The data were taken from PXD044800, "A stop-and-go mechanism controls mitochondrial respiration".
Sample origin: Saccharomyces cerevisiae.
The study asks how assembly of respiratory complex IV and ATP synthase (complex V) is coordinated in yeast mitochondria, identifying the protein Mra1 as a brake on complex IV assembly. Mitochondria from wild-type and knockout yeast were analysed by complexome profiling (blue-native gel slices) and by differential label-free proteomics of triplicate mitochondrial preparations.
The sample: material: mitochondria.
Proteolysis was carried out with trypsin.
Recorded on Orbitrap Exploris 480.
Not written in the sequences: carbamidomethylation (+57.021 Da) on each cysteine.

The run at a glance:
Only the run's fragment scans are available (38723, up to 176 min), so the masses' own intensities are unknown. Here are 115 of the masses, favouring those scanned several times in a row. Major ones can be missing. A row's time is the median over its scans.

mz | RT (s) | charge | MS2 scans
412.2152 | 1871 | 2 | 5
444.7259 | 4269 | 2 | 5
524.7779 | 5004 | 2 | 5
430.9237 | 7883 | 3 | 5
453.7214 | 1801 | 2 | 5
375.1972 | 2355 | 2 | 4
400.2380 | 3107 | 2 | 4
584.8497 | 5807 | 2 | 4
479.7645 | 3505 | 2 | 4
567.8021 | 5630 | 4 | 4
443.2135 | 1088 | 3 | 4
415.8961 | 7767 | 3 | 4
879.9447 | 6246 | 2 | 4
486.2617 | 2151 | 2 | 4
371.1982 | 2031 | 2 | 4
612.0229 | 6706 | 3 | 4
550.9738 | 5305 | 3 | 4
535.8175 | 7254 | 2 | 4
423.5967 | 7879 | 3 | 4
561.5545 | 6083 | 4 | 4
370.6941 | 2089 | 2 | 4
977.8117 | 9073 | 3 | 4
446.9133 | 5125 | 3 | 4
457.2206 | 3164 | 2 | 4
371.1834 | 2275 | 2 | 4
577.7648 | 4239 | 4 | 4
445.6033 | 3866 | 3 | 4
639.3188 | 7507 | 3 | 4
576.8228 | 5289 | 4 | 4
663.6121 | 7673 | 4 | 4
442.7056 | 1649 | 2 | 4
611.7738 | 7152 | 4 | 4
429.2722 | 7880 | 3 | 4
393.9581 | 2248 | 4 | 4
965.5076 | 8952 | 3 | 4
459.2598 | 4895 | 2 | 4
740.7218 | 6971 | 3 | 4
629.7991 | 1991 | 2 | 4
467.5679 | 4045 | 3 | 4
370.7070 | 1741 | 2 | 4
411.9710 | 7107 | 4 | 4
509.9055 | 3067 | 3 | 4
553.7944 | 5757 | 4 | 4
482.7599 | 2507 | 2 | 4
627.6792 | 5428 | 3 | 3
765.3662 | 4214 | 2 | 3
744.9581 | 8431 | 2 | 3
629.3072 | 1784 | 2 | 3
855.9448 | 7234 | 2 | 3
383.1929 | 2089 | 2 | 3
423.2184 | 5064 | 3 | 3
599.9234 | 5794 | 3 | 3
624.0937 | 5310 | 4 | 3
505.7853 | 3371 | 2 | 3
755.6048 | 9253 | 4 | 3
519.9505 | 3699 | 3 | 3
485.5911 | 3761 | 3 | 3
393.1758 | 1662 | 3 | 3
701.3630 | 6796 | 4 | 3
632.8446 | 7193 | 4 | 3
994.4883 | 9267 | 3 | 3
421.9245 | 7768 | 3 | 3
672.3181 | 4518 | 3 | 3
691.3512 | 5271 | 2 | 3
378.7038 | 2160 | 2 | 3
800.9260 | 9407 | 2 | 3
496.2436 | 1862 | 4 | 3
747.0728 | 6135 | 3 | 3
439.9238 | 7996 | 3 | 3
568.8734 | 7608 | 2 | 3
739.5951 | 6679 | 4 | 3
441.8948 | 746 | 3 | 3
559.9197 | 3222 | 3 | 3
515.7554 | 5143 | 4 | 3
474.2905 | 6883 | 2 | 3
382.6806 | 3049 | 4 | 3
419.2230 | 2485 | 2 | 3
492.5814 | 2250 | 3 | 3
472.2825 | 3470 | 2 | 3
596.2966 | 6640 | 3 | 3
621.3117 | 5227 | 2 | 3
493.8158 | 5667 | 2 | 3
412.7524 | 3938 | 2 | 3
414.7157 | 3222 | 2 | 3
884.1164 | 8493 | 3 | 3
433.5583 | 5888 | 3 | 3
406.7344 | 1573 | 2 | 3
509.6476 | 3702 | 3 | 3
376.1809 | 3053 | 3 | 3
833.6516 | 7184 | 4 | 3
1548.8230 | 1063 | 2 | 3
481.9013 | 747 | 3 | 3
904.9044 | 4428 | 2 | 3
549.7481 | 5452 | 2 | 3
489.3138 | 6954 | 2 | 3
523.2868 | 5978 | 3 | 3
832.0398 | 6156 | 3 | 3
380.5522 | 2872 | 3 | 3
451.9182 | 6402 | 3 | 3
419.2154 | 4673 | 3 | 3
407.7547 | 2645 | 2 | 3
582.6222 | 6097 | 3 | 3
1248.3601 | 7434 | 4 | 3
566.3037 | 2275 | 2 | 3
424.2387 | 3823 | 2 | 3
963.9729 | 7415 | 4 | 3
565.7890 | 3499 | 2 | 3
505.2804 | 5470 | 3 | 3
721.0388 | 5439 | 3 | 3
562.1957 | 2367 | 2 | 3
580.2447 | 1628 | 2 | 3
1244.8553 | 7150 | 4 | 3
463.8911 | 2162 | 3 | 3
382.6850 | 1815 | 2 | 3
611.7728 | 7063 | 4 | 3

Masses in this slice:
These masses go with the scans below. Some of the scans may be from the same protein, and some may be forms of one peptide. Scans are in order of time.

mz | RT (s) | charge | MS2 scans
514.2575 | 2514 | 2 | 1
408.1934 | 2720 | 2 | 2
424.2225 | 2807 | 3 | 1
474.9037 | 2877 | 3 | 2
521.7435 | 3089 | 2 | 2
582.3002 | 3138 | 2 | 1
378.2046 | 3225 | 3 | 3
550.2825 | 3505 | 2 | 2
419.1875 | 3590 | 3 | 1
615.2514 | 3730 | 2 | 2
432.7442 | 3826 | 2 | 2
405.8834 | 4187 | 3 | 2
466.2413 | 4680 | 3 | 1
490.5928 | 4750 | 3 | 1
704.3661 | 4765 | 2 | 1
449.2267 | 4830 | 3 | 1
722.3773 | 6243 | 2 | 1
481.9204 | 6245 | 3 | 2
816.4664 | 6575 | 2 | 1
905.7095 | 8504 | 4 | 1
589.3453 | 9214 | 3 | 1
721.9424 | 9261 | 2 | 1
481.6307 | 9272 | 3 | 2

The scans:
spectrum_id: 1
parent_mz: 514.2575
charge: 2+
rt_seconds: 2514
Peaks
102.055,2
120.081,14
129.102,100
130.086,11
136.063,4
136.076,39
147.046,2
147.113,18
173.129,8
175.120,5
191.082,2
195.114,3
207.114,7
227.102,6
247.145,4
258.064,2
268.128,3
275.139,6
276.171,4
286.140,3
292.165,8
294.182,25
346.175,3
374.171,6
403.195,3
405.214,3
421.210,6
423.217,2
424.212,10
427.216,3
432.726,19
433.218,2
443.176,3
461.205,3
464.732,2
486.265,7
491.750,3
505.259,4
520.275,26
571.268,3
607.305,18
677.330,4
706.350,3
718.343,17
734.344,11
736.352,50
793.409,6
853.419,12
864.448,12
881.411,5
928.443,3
Best candidate: YKESPEFK
Certainty: very strong
From: Heme A synthase COX15 (COX15, P40086)
Assignments: [(102.055, "imm E"), (120.081, "imm F"), (129.102, "y1-H2O"), (130.086, "y1-NH3"), (136.076, "imm Y"), (147.113, "y1"), (227.102, "int. PE"), (275.139, "b2-NH3"), (276.171, "y2-H2O"), (292.165, "b2"), (294.182, "y2"), (374.171, "int. PEF"), (403.195, "b3-H2O"), (405.214, "y3-H2O"), (421.210, "b3"), (423.217, "y3"), (424.212, "y7-NH3^2"), (432.726, "y7^2"), (443.176, "int. ESPE"), (461.205, "int. SPEF"), (505.259, "precursor-H2O^2"), (520.275, "y4"), (607.305, "y5"), (718.343, "y6-H2O"), (734.344, "b6"), (736.352, "y6"), (864.448, "y7"), (881.411, "b7")]

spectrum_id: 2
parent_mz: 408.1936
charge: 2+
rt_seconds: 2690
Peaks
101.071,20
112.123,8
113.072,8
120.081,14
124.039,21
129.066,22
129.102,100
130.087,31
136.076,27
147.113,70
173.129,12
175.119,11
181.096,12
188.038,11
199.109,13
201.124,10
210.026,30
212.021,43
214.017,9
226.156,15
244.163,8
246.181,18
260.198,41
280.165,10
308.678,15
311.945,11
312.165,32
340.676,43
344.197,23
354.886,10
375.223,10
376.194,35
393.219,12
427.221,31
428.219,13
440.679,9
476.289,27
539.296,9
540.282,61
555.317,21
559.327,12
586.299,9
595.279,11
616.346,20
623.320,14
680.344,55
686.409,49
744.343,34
Best candidate: AGM(+15.99)FM(+15.99)VK
Certainty: very strong
From: Protein ECM18 (ECM18, Q04623)
Assignments: [(101.071, "a2"), (120.081, "imm F"), (129.066, "b2"), (129.102, "y1-H2O"), (130.087, "y1-NH3"), (147.113, "y1"), (246.181, "y2"), (376.194, "y3-NH3"), (393.219, "y3"), (476.289, "y4-CH4SO"), (540.282, "y4"), (623.320, "y5-CH4SO"), (680.344, "y6-CH4SO"), (744.343, "y6")]

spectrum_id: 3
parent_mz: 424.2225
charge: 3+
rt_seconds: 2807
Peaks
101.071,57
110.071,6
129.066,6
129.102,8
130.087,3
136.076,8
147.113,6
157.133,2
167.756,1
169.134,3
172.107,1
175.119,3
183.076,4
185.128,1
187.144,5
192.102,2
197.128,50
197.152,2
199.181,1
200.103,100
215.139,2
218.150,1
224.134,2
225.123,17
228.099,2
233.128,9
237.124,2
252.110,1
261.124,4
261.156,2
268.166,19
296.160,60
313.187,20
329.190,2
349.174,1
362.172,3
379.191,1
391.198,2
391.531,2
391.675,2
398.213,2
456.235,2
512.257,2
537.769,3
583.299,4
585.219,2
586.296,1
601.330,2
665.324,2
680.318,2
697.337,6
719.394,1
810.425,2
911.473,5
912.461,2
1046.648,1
Best candidate: VPYTINANHNK
Certainty: very strong
From: Protein ECM18 (ECM18, Q04623)
Assignments: [(110.071, "imm H"), (129.102, "y1-H2O"), (130.087, "y1-NH3"), (136.076, "imm Y"), (147.113, "y1"), (169.134, "a2"), (197.128, "b2"), (261.156, "y2"), (349.174, "y6^2"), (362.172, "int. PYT"), (391.198, "y10^3"), (391.531, "y10^3 isotope"), (398.213, "y3"), (456.235, "y8^2"), (512.257, "y4"), (537.769, "y9^2"), (583.299, "y5"), (586.296, "y10^2"), (697.337, "y6"), (810.425, "y7"), (911.473, "y8")]

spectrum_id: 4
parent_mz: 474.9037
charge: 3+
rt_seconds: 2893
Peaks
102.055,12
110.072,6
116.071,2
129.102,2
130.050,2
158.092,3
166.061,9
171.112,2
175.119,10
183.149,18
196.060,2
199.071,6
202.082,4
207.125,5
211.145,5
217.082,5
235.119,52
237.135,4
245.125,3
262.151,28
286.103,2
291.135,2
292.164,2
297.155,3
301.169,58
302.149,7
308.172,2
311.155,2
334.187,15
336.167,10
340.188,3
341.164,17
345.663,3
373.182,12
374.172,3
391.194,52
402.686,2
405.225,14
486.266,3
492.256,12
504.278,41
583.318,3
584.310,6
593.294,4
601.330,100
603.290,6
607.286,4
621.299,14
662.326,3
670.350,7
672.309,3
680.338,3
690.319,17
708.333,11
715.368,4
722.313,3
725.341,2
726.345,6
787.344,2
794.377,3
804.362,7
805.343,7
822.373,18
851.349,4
Best candidate: PHVASESNPIESR
Certainty: very strong
From: Heme A synthase COX15 (COX15, P40086)
Assignments: [(102.055, "imm E"), (110.072, "imm H"), (158.092, "y1-NH3"), (171.112, "int. VA"), (175.119, "y1"), (183.149, "int. PI-CO"), (199.071, "int. SE-H2O"), (202.082, "int. SN"), (207.125, "a2"), (211.145, "int. PI"), (217.082, "int. SE"), (235.119, "b2"), (237.135, "int. HV"), (245.125, "y2-NH3"), (262.151, "y2"), (292.164, "y5-H2O^2"), (301.169, "y5^2"), (302.149, "b6-H2O^2"), (308.172, "int. HVA"), (311.155, "b6^2"), (334.187, "b3"), (340.188, "int. PIE"), (345.663, "b7-H2O^2"), (373.182, "y3-H2O"), (391.194, "y3"), (402.686, "b8-H2O^2"), (405.225, "b4"), (486.266, "y4-H2O"), (492.256, "b5"), (504.278, "y4"), (583.318, "y5-H2O"), (601.330, "y5"), (603.290, "b6-H2O"), (621.299, "b6"), (680.338, "a7"), (690.319, "b7-H2O"), (708.333, "b7"), (715.368, "y6"), (794.377, "a8"), (804.362, "b8-H2O"), (805.343, "b8-NH3"), (822.373, "b8")]

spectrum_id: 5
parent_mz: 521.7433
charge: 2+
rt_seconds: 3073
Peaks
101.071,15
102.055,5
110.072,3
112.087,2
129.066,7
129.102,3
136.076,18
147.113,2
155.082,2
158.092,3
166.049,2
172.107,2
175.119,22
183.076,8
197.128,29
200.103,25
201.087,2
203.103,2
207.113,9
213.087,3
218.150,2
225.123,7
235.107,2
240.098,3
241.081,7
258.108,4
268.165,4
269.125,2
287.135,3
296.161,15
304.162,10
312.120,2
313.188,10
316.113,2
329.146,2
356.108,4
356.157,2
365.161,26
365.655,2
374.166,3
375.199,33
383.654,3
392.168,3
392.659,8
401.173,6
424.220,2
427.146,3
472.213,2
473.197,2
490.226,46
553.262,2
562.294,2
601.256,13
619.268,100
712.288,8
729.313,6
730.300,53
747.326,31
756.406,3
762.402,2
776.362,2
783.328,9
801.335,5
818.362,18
Best candidate: none found

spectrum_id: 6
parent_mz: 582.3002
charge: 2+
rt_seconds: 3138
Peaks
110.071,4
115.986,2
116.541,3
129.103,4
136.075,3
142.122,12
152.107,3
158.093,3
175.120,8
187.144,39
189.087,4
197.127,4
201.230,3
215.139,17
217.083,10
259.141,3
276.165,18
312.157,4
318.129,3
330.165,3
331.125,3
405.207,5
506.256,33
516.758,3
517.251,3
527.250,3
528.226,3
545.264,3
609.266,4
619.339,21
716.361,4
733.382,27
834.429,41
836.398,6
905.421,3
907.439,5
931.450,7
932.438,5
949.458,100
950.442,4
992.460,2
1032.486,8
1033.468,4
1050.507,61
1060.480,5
Best candidate: ITDTNITETR
Certainty: very strong
From: ABC1 family protein YPL109C, mitochondrial (YPL109C, Q02981)
Assignments: [(158.093, "y1-NH3"), (175.120, "y1"), (187.144, "a2"), (189.087, "int. TD-CO"), (197.127, "b2-H2O"), (215.139, "b2"), (217.083, "int. TD"), (259.141, "y2-NH3"), (276.165, "y2"), (312.157, "b3-H2O"), (318.129, "int. TDT"), (330.165, "b3"), (331.125, "int. DTN"), (405.207, "y3"), (506.256, "y4"), (516.758, "y9-H2O^2"), (517.251, "y9-NH3^2"), (527.250, "b5-H2O"), (528.226, "b5-NH3"), (545.264, "b5"), (619.339, "y5"), (716.361, "y6-NH3"), (733.382, "y6"), (834.429, "y7"), (931.450, "y8-H2O"), (932.438, "y8-NH3"), (949.458, "y8"), (1032.486, "y9-H2O"), (1033.468, "y9-NH3"), (1050.507, "y9")]

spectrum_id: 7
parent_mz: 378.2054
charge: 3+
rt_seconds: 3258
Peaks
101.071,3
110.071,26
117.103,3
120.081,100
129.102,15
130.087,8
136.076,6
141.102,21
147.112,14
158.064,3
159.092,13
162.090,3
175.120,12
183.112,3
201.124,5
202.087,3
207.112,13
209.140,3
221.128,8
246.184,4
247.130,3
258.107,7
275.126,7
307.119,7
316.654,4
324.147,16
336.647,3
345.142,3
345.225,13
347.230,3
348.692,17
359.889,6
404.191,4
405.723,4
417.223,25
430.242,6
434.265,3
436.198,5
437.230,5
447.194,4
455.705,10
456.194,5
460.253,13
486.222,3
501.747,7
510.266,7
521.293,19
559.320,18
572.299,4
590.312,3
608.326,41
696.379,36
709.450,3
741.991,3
Best candidate: LWHHVDVAR
Certainty: very strong
From: Large ribosomal subunit protein uL13m (MRPL23, Q12487)
Assignments: [(110.071, "imm H"), (159.092, "imm W"), (175.120, "y1"), (345.225, "y3"), (348.692, "y6^2"), (417.223, "y7^2"), (437.230, "b3"), (460.253, "y4"), (501.747, "y8-NH3^2"), (510.266, "y8^2"), (559.320, "y5"), (696.379, "y6")]

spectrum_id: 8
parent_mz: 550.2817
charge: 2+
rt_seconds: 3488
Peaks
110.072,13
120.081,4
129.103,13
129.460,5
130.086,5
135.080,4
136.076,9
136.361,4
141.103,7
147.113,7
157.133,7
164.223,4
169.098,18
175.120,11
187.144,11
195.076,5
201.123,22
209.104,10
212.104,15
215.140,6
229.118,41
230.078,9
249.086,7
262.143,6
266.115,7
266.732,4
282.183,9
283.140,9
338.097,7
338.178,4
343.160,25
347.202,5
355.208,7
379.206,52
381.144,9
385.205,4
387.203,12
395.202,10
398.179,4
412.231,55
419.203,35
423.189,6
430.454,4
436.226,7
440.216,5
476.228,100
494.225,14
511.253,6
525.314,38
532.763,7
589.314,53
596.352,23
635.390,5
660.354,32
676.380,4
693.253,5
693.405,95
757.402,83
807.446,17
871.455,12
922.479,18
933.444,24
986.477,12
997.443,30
Best candidate: LDNPAIGPM(+15.99)R
Certainty: very strong
From: Heme A synthase COX15 (COX15, P40086)
Assignments: [(141.103, "int. PA-CO"), (169.098, "int. PA"), (175.120, "y1"), (201.123, "a2"), (212.104, "int. NP"), (229.118, "b2"), (230.078, "int. DN"), (282.183, "int. PAI"), (283.140, "int. NPA"), (343.160, "b3"), (355.208, "y3-CH4SO"), (379.206, "y7^2"), (412.231, "y4-CH4SO"), (419.203, "y3"), (423.189, "b4-NH3"), (436.226, "y8^2"), (440.216, "b4"), (476.228, "y4"), (494.225, "b5-NH3"), (511.253, "b5"), (525.314, "y5-CH4SO"), (589.314, "y5"), (596.352, "y6-CH4SO"), (660.354, "y6"), (693.405, "y7-CH4SO"), (757.402, "y7"), (807.446, "y8-CH4SO"), (871.455, "y8"), (922.479, "y9-CH4SO"), (986.477, "y9")]

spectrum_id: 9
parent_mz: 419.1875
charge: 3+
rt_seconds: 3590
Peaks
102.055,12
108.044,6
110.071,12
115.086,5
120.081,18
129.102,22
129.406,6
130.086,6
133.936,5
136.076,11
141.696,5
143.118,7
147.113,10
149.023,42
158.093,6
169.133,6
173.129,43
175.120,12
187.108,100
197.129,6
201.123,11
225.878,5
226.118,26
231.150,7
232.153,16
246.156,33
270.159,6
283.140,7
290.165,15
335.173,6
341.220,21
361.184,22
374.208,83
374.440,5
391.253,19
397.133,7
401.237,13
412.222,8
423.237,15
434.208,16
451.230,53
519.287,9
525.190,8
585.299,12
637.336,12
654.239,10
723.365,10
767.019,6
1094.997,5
Best candidate: SGLDQEQLDAR and an aluminium ion in place of three protons (+23.958 Da), position not fixed by the fragments
Certainty: weak
From: Heme A synthase COX15 (COX15, P40086), if the peptide is right
Assignments: [(102.055, "imm E"), (158.093, "y1-NH3"), (175.120, "y1"), (246.156, "y2"), (361.184, "y3"), (397.133, "b4"), (525.190, "b5"), (585.299, "y5-NH3"), (654.239, "b6")]

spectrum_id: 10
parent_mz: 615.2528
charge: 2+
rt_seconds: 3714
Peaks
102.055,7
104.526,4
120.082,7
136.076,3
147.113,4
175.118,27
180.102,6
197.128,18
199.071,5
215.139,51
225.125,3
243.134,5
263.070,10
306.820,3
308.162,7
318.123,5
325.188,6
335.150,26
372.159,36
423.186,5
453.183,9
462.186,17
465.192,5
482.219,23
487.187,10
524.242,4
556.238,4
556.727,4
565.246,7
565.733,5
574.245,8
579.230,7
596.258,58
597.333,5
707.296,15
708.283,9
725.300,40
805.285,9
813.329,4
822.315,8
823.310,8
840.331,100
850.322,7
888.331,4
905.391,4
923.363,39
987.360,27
Best candidate: ELM(+15.99)DENFCR
Certainty: very strong
From: Heme A synthase COX15 (COX15, P40086)
Assignments: [(102.055, "a1"), (120.082, "imm F"), (175.118, "y1"), (215.139, "a2"), (225.125, "b2-H2O"), (243.134, "b2"), (263.070, "int. M(+15.99)D"), (318.123, "y2-NH3"), (335.150, "y2"), (372.159, "b3-H2O"), (465.192, "y3-NH3"), (482.219, "y3"), (487.187, "b4-H2O"), (579.230, "y4-NH3"), (596.258, "y4"), (707.296, "y5-H2O"), (708.283, "y5-NH3"), (725.300, "y5"), (822.315, "y6-H2O"), (823.310, "y6-NH3"), (840.331, "y6"), (923.363, "y7-CH4SO"), (987.360, "y7")]

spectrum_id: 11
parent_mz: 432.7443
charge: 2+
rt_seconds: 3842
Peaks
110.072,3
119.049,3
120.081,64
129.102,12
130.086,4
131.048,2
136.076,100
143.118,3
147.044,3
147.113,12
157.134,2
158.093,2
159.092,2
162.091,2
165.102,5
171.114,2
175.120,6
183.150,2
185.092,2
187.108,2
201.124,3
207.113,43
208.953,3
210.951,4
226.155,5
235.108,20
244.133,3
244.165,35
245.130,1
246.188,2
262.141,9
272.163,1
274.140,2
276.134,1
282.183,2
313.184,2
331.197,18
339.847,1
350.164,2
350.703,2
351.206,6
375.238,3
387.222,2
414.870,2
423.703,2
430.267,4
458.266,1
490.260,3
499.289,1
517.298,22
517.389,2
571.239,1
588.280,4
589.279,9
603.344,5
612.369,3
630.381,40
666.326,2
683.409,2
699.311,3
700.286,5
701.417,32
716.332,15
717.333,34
Best candidate: YALSVSPK
Certainty: very strong
From: Mitochondrial pyruvate carrier 1 (MPC1, P53157)
Assignments: [(129.102, "y1-H2O"), (130.086, "y1-NH3"), (136.076, "imm Y"), (147.113, "y1"), (185.092, "int. SP"), (187.108, "int. SV"), (201.124, "int. LS"), (207.113, "a2"), (226.155, "y2-H2O"), (235.108, "b2"), (244.165, "y2"), (274.140, "int. SVS"), (313.184, "y3-H2O"), (331.197, "y3"), (387.222, "int. LSVS"), (430.267, "y4"), (499.289, "y5-H2O"), (517.298, "y5"), (612.369, "y6-H2O"), (630.381, "y6"), (683.409, "y7-H2O"), (701.417, "y7")]

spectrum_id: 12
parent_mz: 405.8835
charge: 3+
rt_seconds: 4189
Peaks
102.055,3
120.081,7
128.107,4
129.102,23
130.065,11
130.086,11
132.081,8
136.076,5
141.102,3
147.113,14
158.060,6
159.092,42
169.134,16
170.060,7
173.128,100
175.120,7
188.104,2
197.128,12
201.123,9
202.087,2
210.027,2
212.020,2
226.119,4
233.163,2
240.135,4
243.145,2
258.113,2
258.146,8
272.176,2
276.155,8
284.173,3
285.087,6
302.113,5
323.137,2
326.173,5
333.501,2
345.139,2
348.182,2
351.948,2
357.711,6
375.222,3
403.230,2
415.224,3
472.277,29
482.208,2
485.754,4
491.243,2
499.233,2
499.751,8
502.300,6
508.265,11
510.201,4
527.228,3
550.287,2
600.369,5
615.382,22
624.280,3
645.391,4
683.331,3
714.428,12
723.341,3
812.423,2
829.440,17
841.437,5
Best candidate: SLWDNKPVEK
Certainty: very strong
From: Mitochondrial inner membrane protein SHH4 (SHH4, Q06236)
Assignments: [(102.055, "imm E"), (129.102, "y1-H2O"), (130.086, "y1-NH3"), (147.113, "y1"), (159.092, "imm W"), (169.134, "int. PV-CO"), (173.128, "a2"), (197.128, "int. PV"), (201.123, "b2"), (243.145, "int. NK"), (258.146, "y2-H2O"), (276.155, "y2"), (302.113, "int. WD"), (326.173, "int. PVE"), (357.711, "y6^2"), (375.222, "y3"), (415.224, "y7^2"), (472.277, "y4"), (499.751, "y8-NH3^2"), (508.265, "y8^2"), (600.369, "y5"), (812.423, "y7-NH3"), (829.440, "y7")]

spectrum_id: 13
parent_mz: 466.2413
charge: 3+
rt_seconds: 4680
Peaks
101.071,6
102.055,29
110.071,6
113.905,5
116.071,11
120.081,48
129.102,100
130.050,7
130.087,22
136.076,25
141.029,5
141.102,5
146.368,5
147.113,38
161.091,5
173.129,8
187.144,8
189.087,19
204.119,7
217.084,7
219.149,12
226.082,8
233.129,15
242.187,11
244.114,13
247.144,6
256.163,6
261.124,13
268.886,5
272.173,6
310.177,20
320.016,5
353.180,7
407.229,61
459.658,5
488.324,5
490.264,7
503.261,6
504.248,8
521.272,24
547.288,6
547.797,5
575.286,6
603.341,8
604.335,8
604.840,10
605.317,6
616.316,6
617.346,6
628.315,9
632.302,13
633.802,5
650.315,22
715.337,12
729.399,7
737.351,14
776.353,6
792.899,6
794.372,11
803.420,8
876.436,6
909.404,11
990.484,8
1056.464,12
Best candidate: LKVFDGSENPYK
Certainty: very strong
From: Large ribosomal subunit protein uL13m (MRPL23, Q12487)
Assignments: [(102.055, "imm E"), (120.081, "imm F"), (129.102, "y1-H2O"), (130.087, "y1-NH3"), (136.076, "imm Y"), (147.113, "y1"), (189.087, "int. SE-CO"), (204.119, "y3^2"), (217.084, "int. SE"), (219.149, "int. VF-CO"), (233.129, "int. PY-CO"), (242.187, "b2"), (247.144, "int. VF"), (261.124, "int. PY"), (310.177, "y2"), (407.229, "y3"), (488.324, "b4"), (490.264, "int. KVFD"), (503.261, "y4-H2O"), (504.248, "y4-NH3"), (521.272, "y4"), (603.341, "b5"), (632.302, "y5-H2O"), (633.802, "y11-NH3^2"), (650.315, "y5"), (729.399, "b7-H2O"), (737.351, "y6"), (776.353, "y7-H2O"), (794.372, "y7"), (876.436, "b8"), (909.404, "y8"), (990.484, "b9"), (1056.464, "y9")]

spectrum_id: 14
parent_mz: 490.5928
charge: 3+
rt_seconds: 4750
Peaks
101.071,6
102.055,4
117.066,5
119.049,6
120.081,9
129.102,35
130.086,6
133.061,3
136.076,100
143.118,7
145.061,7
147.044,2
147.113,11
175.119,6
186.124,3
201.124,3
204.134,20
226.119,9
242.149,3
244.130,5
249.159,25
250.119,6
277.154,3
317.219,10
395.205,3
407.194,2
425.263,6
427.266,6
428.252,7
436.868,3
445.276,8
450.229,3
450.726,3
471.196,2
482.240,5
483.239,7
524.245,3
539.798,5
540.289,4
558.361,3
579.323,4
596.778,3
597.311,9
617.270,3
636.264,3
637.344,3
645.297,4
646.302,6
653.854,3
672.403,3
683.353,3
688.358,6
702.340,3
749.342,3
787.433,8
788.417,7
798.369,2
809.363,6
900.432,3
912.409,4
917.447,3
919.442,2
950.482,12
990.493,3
Best candidate: YIDKYDNIQIGK
Certainty: very strong
From: ABC1 family protein YPL109C, mitochondrial (YPL109C, Q02981)
Assignments: [(101.071, "imm Q"), (129.102, "y1-H2O"), (130.086, "y1-NH3"), (136.076, "imm Y"), (147.113, "y1"), (186.124, "y2-H2O"), (204.134, "y2"), (242.149, "int. IQ"), (244.130, "int. DK"), (249.159, "a2"), (277.154, "b2"), (317.219, "y3"), (407.194, "int. DKY"), (427.266, "y4-H2O"), (428.252, "y4-NH3"), (445.276, "y4"), (539.798, "y9^2"), (558.361, "y5"), (597.311, "y10^2"), (653.854, "y11^2"), (672.403, "y6"), (787.433, "y7"), (798.369, "b6"), (912.409, "b7")]

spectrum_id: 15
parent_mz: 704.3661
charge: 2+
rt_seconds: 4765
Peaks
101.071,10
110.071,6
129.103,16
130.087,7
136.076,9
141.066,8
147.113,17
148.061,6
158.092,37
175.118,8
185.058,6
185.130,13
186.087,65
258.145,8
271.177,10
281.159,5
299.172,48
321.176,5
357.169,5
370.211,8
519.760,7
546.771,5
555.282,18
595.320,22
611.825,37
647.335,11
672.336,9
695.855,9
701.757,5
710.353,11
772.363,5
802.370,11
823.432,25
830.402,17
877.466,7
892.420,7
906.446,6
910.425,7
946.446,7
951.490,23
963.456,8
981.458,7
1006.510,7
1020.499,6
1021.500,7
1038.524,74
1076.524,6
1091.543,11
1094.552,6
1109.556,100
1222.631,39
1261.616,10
Best candidate: NALASQLDRYEK
Certainty: very strong
From: MICOS complex subunit MIC27 (MIC27, P50945)
Assignments: [(101.071, "imm Q"), (129.103, "y1-H2O"), (130.087, "y1-NH3"), (136.076, "imm Y"), (147.113, "y1"), (158.092, "a2"), (185.130, "int. AL"), (186.087, "b2"), (258.145, "y2-H2O"), (271.177, "a3"), (281.159, "b3-H2O"), (299.172, "b3"), (370.211, "b4"), (519.760, "y8^2"), (546.771, "y9-NH3^2"), (555.282, "y9^2"), (595.320, "y4"), (611.825, "y10^2"), (695.855, "precursor-NH3^2"), (710.353, "y5"), (823.432, "y6"), (951.490, "y7"), (1021.500, "y8-NH3"), (1038.524, "y8"), (1091.543, "y9-H2O"), (1109.556, "y9"), (1222.631, "y10"), (1261.616, "b11")]

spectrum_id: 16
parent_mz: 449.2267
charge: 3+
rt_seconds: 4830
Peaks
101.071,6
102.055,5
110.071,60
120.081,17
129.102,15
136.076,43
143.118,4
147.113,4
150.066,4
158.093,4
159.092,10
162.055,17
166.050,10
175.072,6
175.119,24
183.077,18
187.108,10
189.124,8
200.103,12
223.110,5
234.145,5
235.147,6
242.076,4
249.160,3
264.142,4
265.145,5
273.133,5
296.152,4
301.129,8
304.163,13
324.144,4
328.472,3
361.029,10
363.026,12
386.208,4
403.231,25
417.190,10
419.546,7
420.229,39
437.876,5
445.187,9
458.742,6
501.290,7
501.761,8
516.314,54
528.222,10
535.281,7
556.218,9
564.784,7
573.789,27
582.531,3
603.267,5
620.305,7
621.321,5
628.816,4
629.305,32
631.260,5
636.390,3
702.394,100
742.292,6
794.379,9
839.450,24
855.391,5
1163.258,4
Best candidate: AQGSYHWIVER
Certainty: very strong
From: Mitochondrial inner membrane protein SHH4 (SHH4, Q06236)
Assignments: [(101.071, "imm Q"), (102.055, "imm E"), (110.071, "imm H"), (136.076, "imm Y"), (158.093, "y1-NH3"), (159.092, "imm W"), (175.119, "y1"), (183.077, "b2-NH3"), (200.103, "b2"), (273.133, "int. YH-CO"), (296.152, "int. HW-CO"), (301.129, "int. YH"), (304.163, "y2"), (324.144, "int. HW"), (403.231, "y3"), (420.229, "y6^2"), (445.187, "int. GSYH"), (501.761, "y7^2"), (516.314, "y4"), (564.784, "y9-H2O^2"), (573.789, "y9^2"), (628.816, "y10-H2O^2"), (629.305, "y10-NH3^2"), (702.394, "y5"), (839.450, "y6")]

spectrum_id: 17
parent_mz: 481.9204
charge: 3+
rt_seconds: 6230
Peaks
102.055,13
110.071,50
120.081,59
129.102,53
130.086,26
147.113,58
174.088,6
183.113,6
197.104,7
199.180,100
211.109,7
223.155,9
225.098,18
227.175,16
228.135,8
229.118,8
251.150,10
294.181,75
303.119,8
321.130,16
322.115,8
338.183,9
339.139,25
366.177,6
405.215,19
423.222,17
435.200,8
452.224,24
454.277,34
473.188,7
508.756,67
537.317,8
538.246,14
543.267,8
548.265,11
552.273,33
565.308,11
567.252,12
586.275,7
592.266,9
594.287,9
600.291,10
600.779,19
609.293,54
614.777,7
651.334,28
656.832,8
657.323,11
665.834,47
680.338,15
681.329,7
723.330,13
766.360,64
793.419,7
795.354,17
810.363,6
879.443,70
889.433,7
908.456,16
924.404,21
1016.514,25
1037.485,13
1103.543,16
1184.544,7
Best candidate: LLNSHIDLDEFK
Certainty: very strong
From: Heme A synthase COX15 (COX15, P40086)
Assignments: [(102.055, "imm E"), (110.071, "imm H"), (120.081, "imm F"), (129.102, "y1-H2O"), (130.086, "y1-NH3"), (147.113, "y1"), (197.104, "int. SH-CO"), (199.180, "a2"), (223.155, "int. HI-CO"), (225.098, "int. SH"), (227.175, "b2"), (228.135, "int. LN"), (229.118, "int. ID"), (251.150, "int. HI"), (294.181, "y2"), (321.130, "int. NSH-H2O"), (338.183, "int. SHI"), (339.139, "int. NSH"), (366.177, "int. HID"), (405.215, "y3-H2O"), (423.222, "y3"), (452.224, "int. LNSH"), (473.188, "int. DLDE"), (508.756, "y8^2"), (537.317, "a5"), (538.246, "y4"), (543.267, "y9-H2O^2"), (552.273, "y9^2"), (565.308, "b5"), (600.291, "y10-H2O^2"), (600.779, "y10-NH3^2"), (609.293, "y10^2"), (651.334, "y5"), (656.832, "y11-H2O^2"), (657.323, "y11-NH3^2"), (665.834, "y11^2"), (766.360, "y6"), (793.419, "b7"), (879.443, "y7"), (1103.543, "y9")]

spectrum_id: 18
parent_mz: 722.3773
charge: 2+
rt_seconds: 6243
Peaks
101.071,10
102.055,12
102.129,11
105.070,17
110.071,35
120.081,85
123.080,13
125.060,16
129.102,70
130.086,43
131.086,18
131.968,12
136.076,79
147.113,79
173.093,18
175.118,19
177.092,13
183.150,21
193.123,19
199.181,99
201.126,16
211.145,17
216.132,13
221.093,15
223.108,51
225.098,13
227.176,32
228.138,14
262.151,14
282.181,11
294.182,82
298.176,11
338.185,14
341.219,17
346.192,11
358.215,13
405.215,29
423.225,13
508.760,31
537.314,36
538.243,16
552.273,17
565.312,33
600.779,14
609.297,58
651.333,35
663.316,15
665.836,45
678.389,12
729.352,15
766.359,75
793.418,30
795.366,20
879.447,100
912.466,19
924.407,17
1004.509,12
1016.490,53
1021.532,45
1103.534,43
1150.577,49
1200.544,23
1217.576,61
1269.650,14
The same neutral mass as scan 17, in a different charge state and at about the same time. Shared peaks include scan 17's y5, y6, y7, y8^2, y9, y9^2, y10^2 and y11^2.
Best candidate: LLNSHIDLDEFK
Certainty: very strong
From: Heme A synthase COX15 (COX15, P40086)
Assignments: [(102.055, "imm E"), (110.071, "imm H"), (120.081, "imm F"), (129.102, "y1-H2O"), (130.086, "y1-NH3"), (147.113, "y1"), (199.181, "a2"), (225.098, "int. SH"), (227.176, "b2"), (294.182, "y2"), (338.185, "int. SHI"), (341.219, "b3"), (405.215, "y3-H2O"), (423.225, "y3"), (508.760, "y8^2"), (537.314, "a5"), (538.243, "y4"), (552.273, "y9^2"), (565.312, "b5"), (600.779, "y10-NH3^2"), (609.297, "y10^2"), (651.333, "y5"), (665.836, "y11^2"), (678.389, "b6"), (766.359, "y6"), (793.418, "b7"), (879.447, "y7"), (1004.509, "b9-NH3"), (1016.490, "y8"), (1021.532, "b9"), (1103.534, "y9"), (1150.577, "b10"), (1200.544, "y10-NH3"), (1217.576, "y10")]

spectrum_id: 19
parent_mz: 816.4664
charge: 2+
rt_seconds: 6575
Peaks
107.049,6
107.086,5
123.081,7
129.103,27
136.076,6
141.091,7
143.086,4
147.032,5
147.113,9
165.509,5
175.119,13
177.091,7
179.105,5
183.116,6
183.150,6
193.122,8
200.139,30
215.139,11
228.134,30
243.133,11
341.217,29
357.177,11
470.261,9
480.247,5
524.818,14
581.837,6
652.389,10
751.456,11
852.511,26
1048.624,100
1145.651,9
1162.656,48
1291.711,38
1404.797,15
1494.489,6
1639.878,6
Best candidate: NLLENPVTVQLVHR
Certainty: very strong
From: Heme A synthase COX15 (COX15, P40086)
Assignments: [(175.119, "y1"), (200.139, "a2"), (215.139, "int. LE-CO"), (228.134, "b2"), (243.133, "int. LE"), (341.217, "b3"), (357.177, "int. LEN"), (470.261, "b4"), (524.818, "y9^2"), (581.837, "y10^2"), (652.389, "y5"), (751.456, "y6"), (852.511, "y7"), (1048.624, "y9"), (1145.651, "y10-NH3"), (1291.711, "y11"), (1404.797, "y12")]

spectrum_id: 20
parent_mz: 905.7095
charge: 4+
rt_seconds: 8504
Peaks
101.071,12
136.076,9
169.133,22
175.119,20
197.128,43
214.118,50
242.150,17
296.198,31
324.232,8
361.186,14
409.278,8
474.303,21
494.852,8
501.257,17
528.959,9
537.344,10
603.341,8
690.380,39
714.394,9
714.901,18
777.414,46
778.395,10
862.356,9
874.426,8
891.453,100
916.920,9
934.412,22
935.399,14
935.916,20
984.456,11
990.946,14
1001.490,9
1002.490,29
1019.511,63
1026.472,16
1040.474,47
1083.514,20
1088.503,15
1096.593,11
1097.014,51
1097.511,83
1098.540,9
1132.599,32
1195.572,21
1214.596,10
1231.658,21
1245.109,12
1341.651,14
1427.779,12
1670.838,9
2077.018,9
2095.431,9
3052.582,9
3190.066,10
Best candidate: VNFYDDVDESKSHGEFPLIPVVLQNSSELSVR
Certainty: strong
From: MICOS complex subunit MIC27 (MIC27, P50945)
Assignments: [(101.071, "imm Q"), (136.076, "imm Y"), (169.133, "int. PV-CO"), (175.119, "y1"), (197.128, "int. PV"), (214.118, "b2"), (242.150, "int. LQ"), (296.198, "int. PVV"), (361.186, "b3"), (409.278, "int. IPVV"), (474.303, "y4"), (501.257, "y9-H2O^2"), (603.341, "y5"), (690.380, "y6"), (714.394, "y13^2"), (777.414, "y7"), (874.426, "y8-NH3"), (891.453, "y8"), (935.399, "b16^2"), (1001.490, "y9-H2O"), (1002.490, "y9-NH3"), (1019.511, "y9"), (1040.474, "b18^2"), (1088.503, "b19-NH3^2"), (1097.014, "b19^2"), (1097.511, "b19^2 isotope"), (1132.599, "y10"), (1231.658, "y11"), (1427.779, "y13")]

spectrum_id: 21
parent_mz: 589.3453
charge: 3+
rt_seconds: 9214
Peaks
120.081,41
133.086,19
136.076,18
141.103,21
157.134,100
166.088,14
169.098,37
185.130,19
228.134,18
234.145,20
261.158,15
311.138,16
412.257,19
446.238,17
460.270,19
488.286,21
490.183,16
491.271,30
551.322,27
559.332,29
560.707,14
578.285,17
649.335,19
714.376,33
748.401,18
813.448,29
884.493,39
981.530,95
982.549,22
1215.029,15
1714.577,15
Best candidate: AIGAVFILPAVYFAVSK
Certainty: very strong
From: Heme A synthase COX15 (COX15, P40086)
Assignments: [(120.081, "imm F"), (136.076, "imm Y"), (141.103, "int. PA-CO"), (157.134, "a2"), (169.098, "int. PA"), (185.130, "b2"), (228.134, "int. GAV"), (234.145, "y2"), (311.138, "int. YF"), (412.257, "b5"), (491.271, "y9^2"), (551.322, "y5"), (559.332, "b6"), (649.335, "int. PAVYFA"), (714.376, "y6"), (813.448, "y7"), (884.493, "y8"), (981.530, "y9")]

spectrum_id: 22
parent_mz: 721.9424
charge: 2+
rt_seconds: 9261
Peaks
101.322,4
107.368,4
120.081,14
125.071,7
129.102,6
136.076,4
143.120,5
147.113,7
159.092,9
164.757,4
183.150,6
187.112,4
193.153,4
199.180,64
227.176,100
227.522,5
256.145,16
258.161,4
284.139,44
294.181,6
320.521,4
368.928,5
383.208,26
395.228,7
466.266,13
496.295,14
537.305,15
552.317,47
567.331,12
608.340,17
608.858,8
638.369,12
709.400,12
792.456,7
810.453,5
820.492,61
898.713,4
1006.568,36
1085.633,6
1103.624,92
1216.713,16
Best candidate: ILLPWVLAAATFK
Certainty: very strong
From: MICOS complex subunit MIC27 (MIC27, P50945)
Assignments: [(120.081, "imm F"), (129.102, "y1-H2O"), (147.113, "y1"), (159.092, "imm W"), (199.180, "a2"), (227.176, "b2"), (256.145, "int. PW-CO"), (284.139, "int. PW"), (294.181, "y2"), (383.208, "int. PWV"), (395.228, "y3"), (466.266, "y4"), (496.295, "int. LPWV"), (537.305, "y5"), (552.317, "y10^2"), (567.331, "int. PWVLA"), (608.340, "y6"), (608.858, "y11^2"), (638.369, "int. PWVLAA"), (820.492, "y8"), (1006.568, "y9"), (1103.624, "y10"), (1216.713, "y11")]

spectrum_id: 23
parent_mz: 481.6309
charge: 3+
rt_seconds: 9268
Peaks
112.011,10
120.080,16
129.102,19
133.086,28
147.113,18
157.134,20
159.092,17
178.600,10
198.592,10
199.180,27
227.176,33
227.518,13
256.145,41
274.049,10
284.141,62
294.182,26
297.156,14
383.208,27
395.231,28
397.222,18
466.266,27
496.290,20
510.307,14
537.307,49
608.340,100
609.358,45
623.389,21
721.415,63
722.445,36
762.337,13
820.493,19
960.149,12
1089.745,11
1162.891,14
The same neutral mass as scan 22, in a different charge state and at about the same time. Shared peaks include scan 22's b2, y1, y2, y3, y4, y5, y6 and y8.
Best candidate: ILLPWVLAAATFK
Certainty: very strong
From: MICOS complex subunit MIC27 (MIC27, P50945)
Assignments: [(120.080, "imm F"), (129.102, "y1-H2O"), (147.113, "y1"), (159.092, "imm W"), (199.180, "a2"), (227.176, "b2"), (256.145, "int. PW-CO"), (284.141, "int. PW"), (294.182, "y2"), (383.208, "int. PWV"), (395.231, "y3"), (397.222, "int. LPW"), (466.266, "y4"), (496.290, "int. LPWV"), (510.307, "int. LLPW"), (537.307, "y5"), (608.340, "y6"), (623.389, "b5"), (721.415, "y7"), (820.493, "y8")]

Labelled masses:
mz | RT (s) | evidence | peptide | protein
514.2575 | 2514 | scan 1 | YKESPEFK | COX15
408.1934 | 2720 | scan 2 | AGM(+15.99)FM(+15.99)VK | ECM18
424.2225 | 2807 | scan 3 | VPYTINANHNK | ECM18
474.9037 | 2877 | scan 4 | PHVASESNPIESR | COX15
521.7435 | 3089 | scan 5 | unlabelled | -
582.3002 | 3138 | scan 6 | ITDTNITETR | YPL109C
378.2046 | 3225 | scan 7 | LWHHVDVAR | MRPL23
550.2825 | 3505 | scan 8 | LDNPAIGPM(+15.99)R | COX15
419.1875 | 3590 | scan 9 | SGLDQEQLDAR + an aluminium ion in place of three protons (+23.958 Da) (site open) (only a guess) | COX15, if the peptide is right
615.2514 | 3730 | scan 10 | ELM(+15.99)DENFCR | COX15
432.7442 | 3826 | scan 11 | YALSVSPK | MPC1
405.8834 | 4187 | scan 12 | SLWDNKPVEK | SHH4
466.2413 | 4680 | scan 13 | LKVFDGSENPYK | MRPL23
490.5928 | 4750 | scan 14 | YIDKYDNIQIGK | YPL109C
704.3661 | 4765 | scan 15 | NALASQLDRYEK | MIC27
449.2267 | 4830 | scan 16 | AQGSYHWIVER | SHH4
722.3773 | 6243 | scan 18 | LLNSHIDLDEFK | COX15
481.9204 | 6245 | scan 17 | LLNSHIDLDEFK | COX15
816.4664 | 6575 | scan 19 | NLLENPVTVQLVHR | COX15
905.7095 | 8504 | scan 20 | VNFYDDVDESKSHGEFPLIPVVLQNSSELSVR | MIC27
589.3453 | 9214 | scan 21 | AIGAVFILPAVYFAVSK | COX15
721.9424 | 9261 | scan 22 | ILLPWVLAAATFK | MIC27
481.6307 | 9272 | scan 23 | ILLPWVLAAATFK | MIC27

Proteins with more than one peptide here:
- Scans 1, 4, 8, 10, 17, 18, 19 and 21: 7 peptides of Heme A synthase COX15 (COX15, P40086). These scans cover residues 67-79, 141-160, 175-191, 283-292, 337-345 and 356-369 of its 486 residues. Scan 9 may belong here too.
- Scans 2 and 3: 2 peptides of Protein ECM18 (ECM18, Q04623). These scans cover residues 194-204 and 400-406 of its 453 residues.
- Scans 6 and 14: 2 peptides of ABC1 family protein YPL109C, mitochondrial (YPL109C, Q02981). These scans cover residues 147-156 and 255-266 of its 657 residues.
- Scans 7 and 13: 2 peptides of Large ribosomal subunit protein uL13m (MRPL23, Q12487). These scans cover residues 15-23 and 126-137 of its 163 residues.
- Scans 12 and 16: 2 peptides of Mitochondrial inner membrane protein SHH4 (SHH4, Q06236). These scans cover residues 55-65 and 156-165 of its 168 residues.
- Scans 15, 20, 22 and 23: 3 peptides of MICOS complex subunit MIC27 (MIC27, P50945). These scans cover residues 2-33, 56-67 and 150-162 of its 234 residues.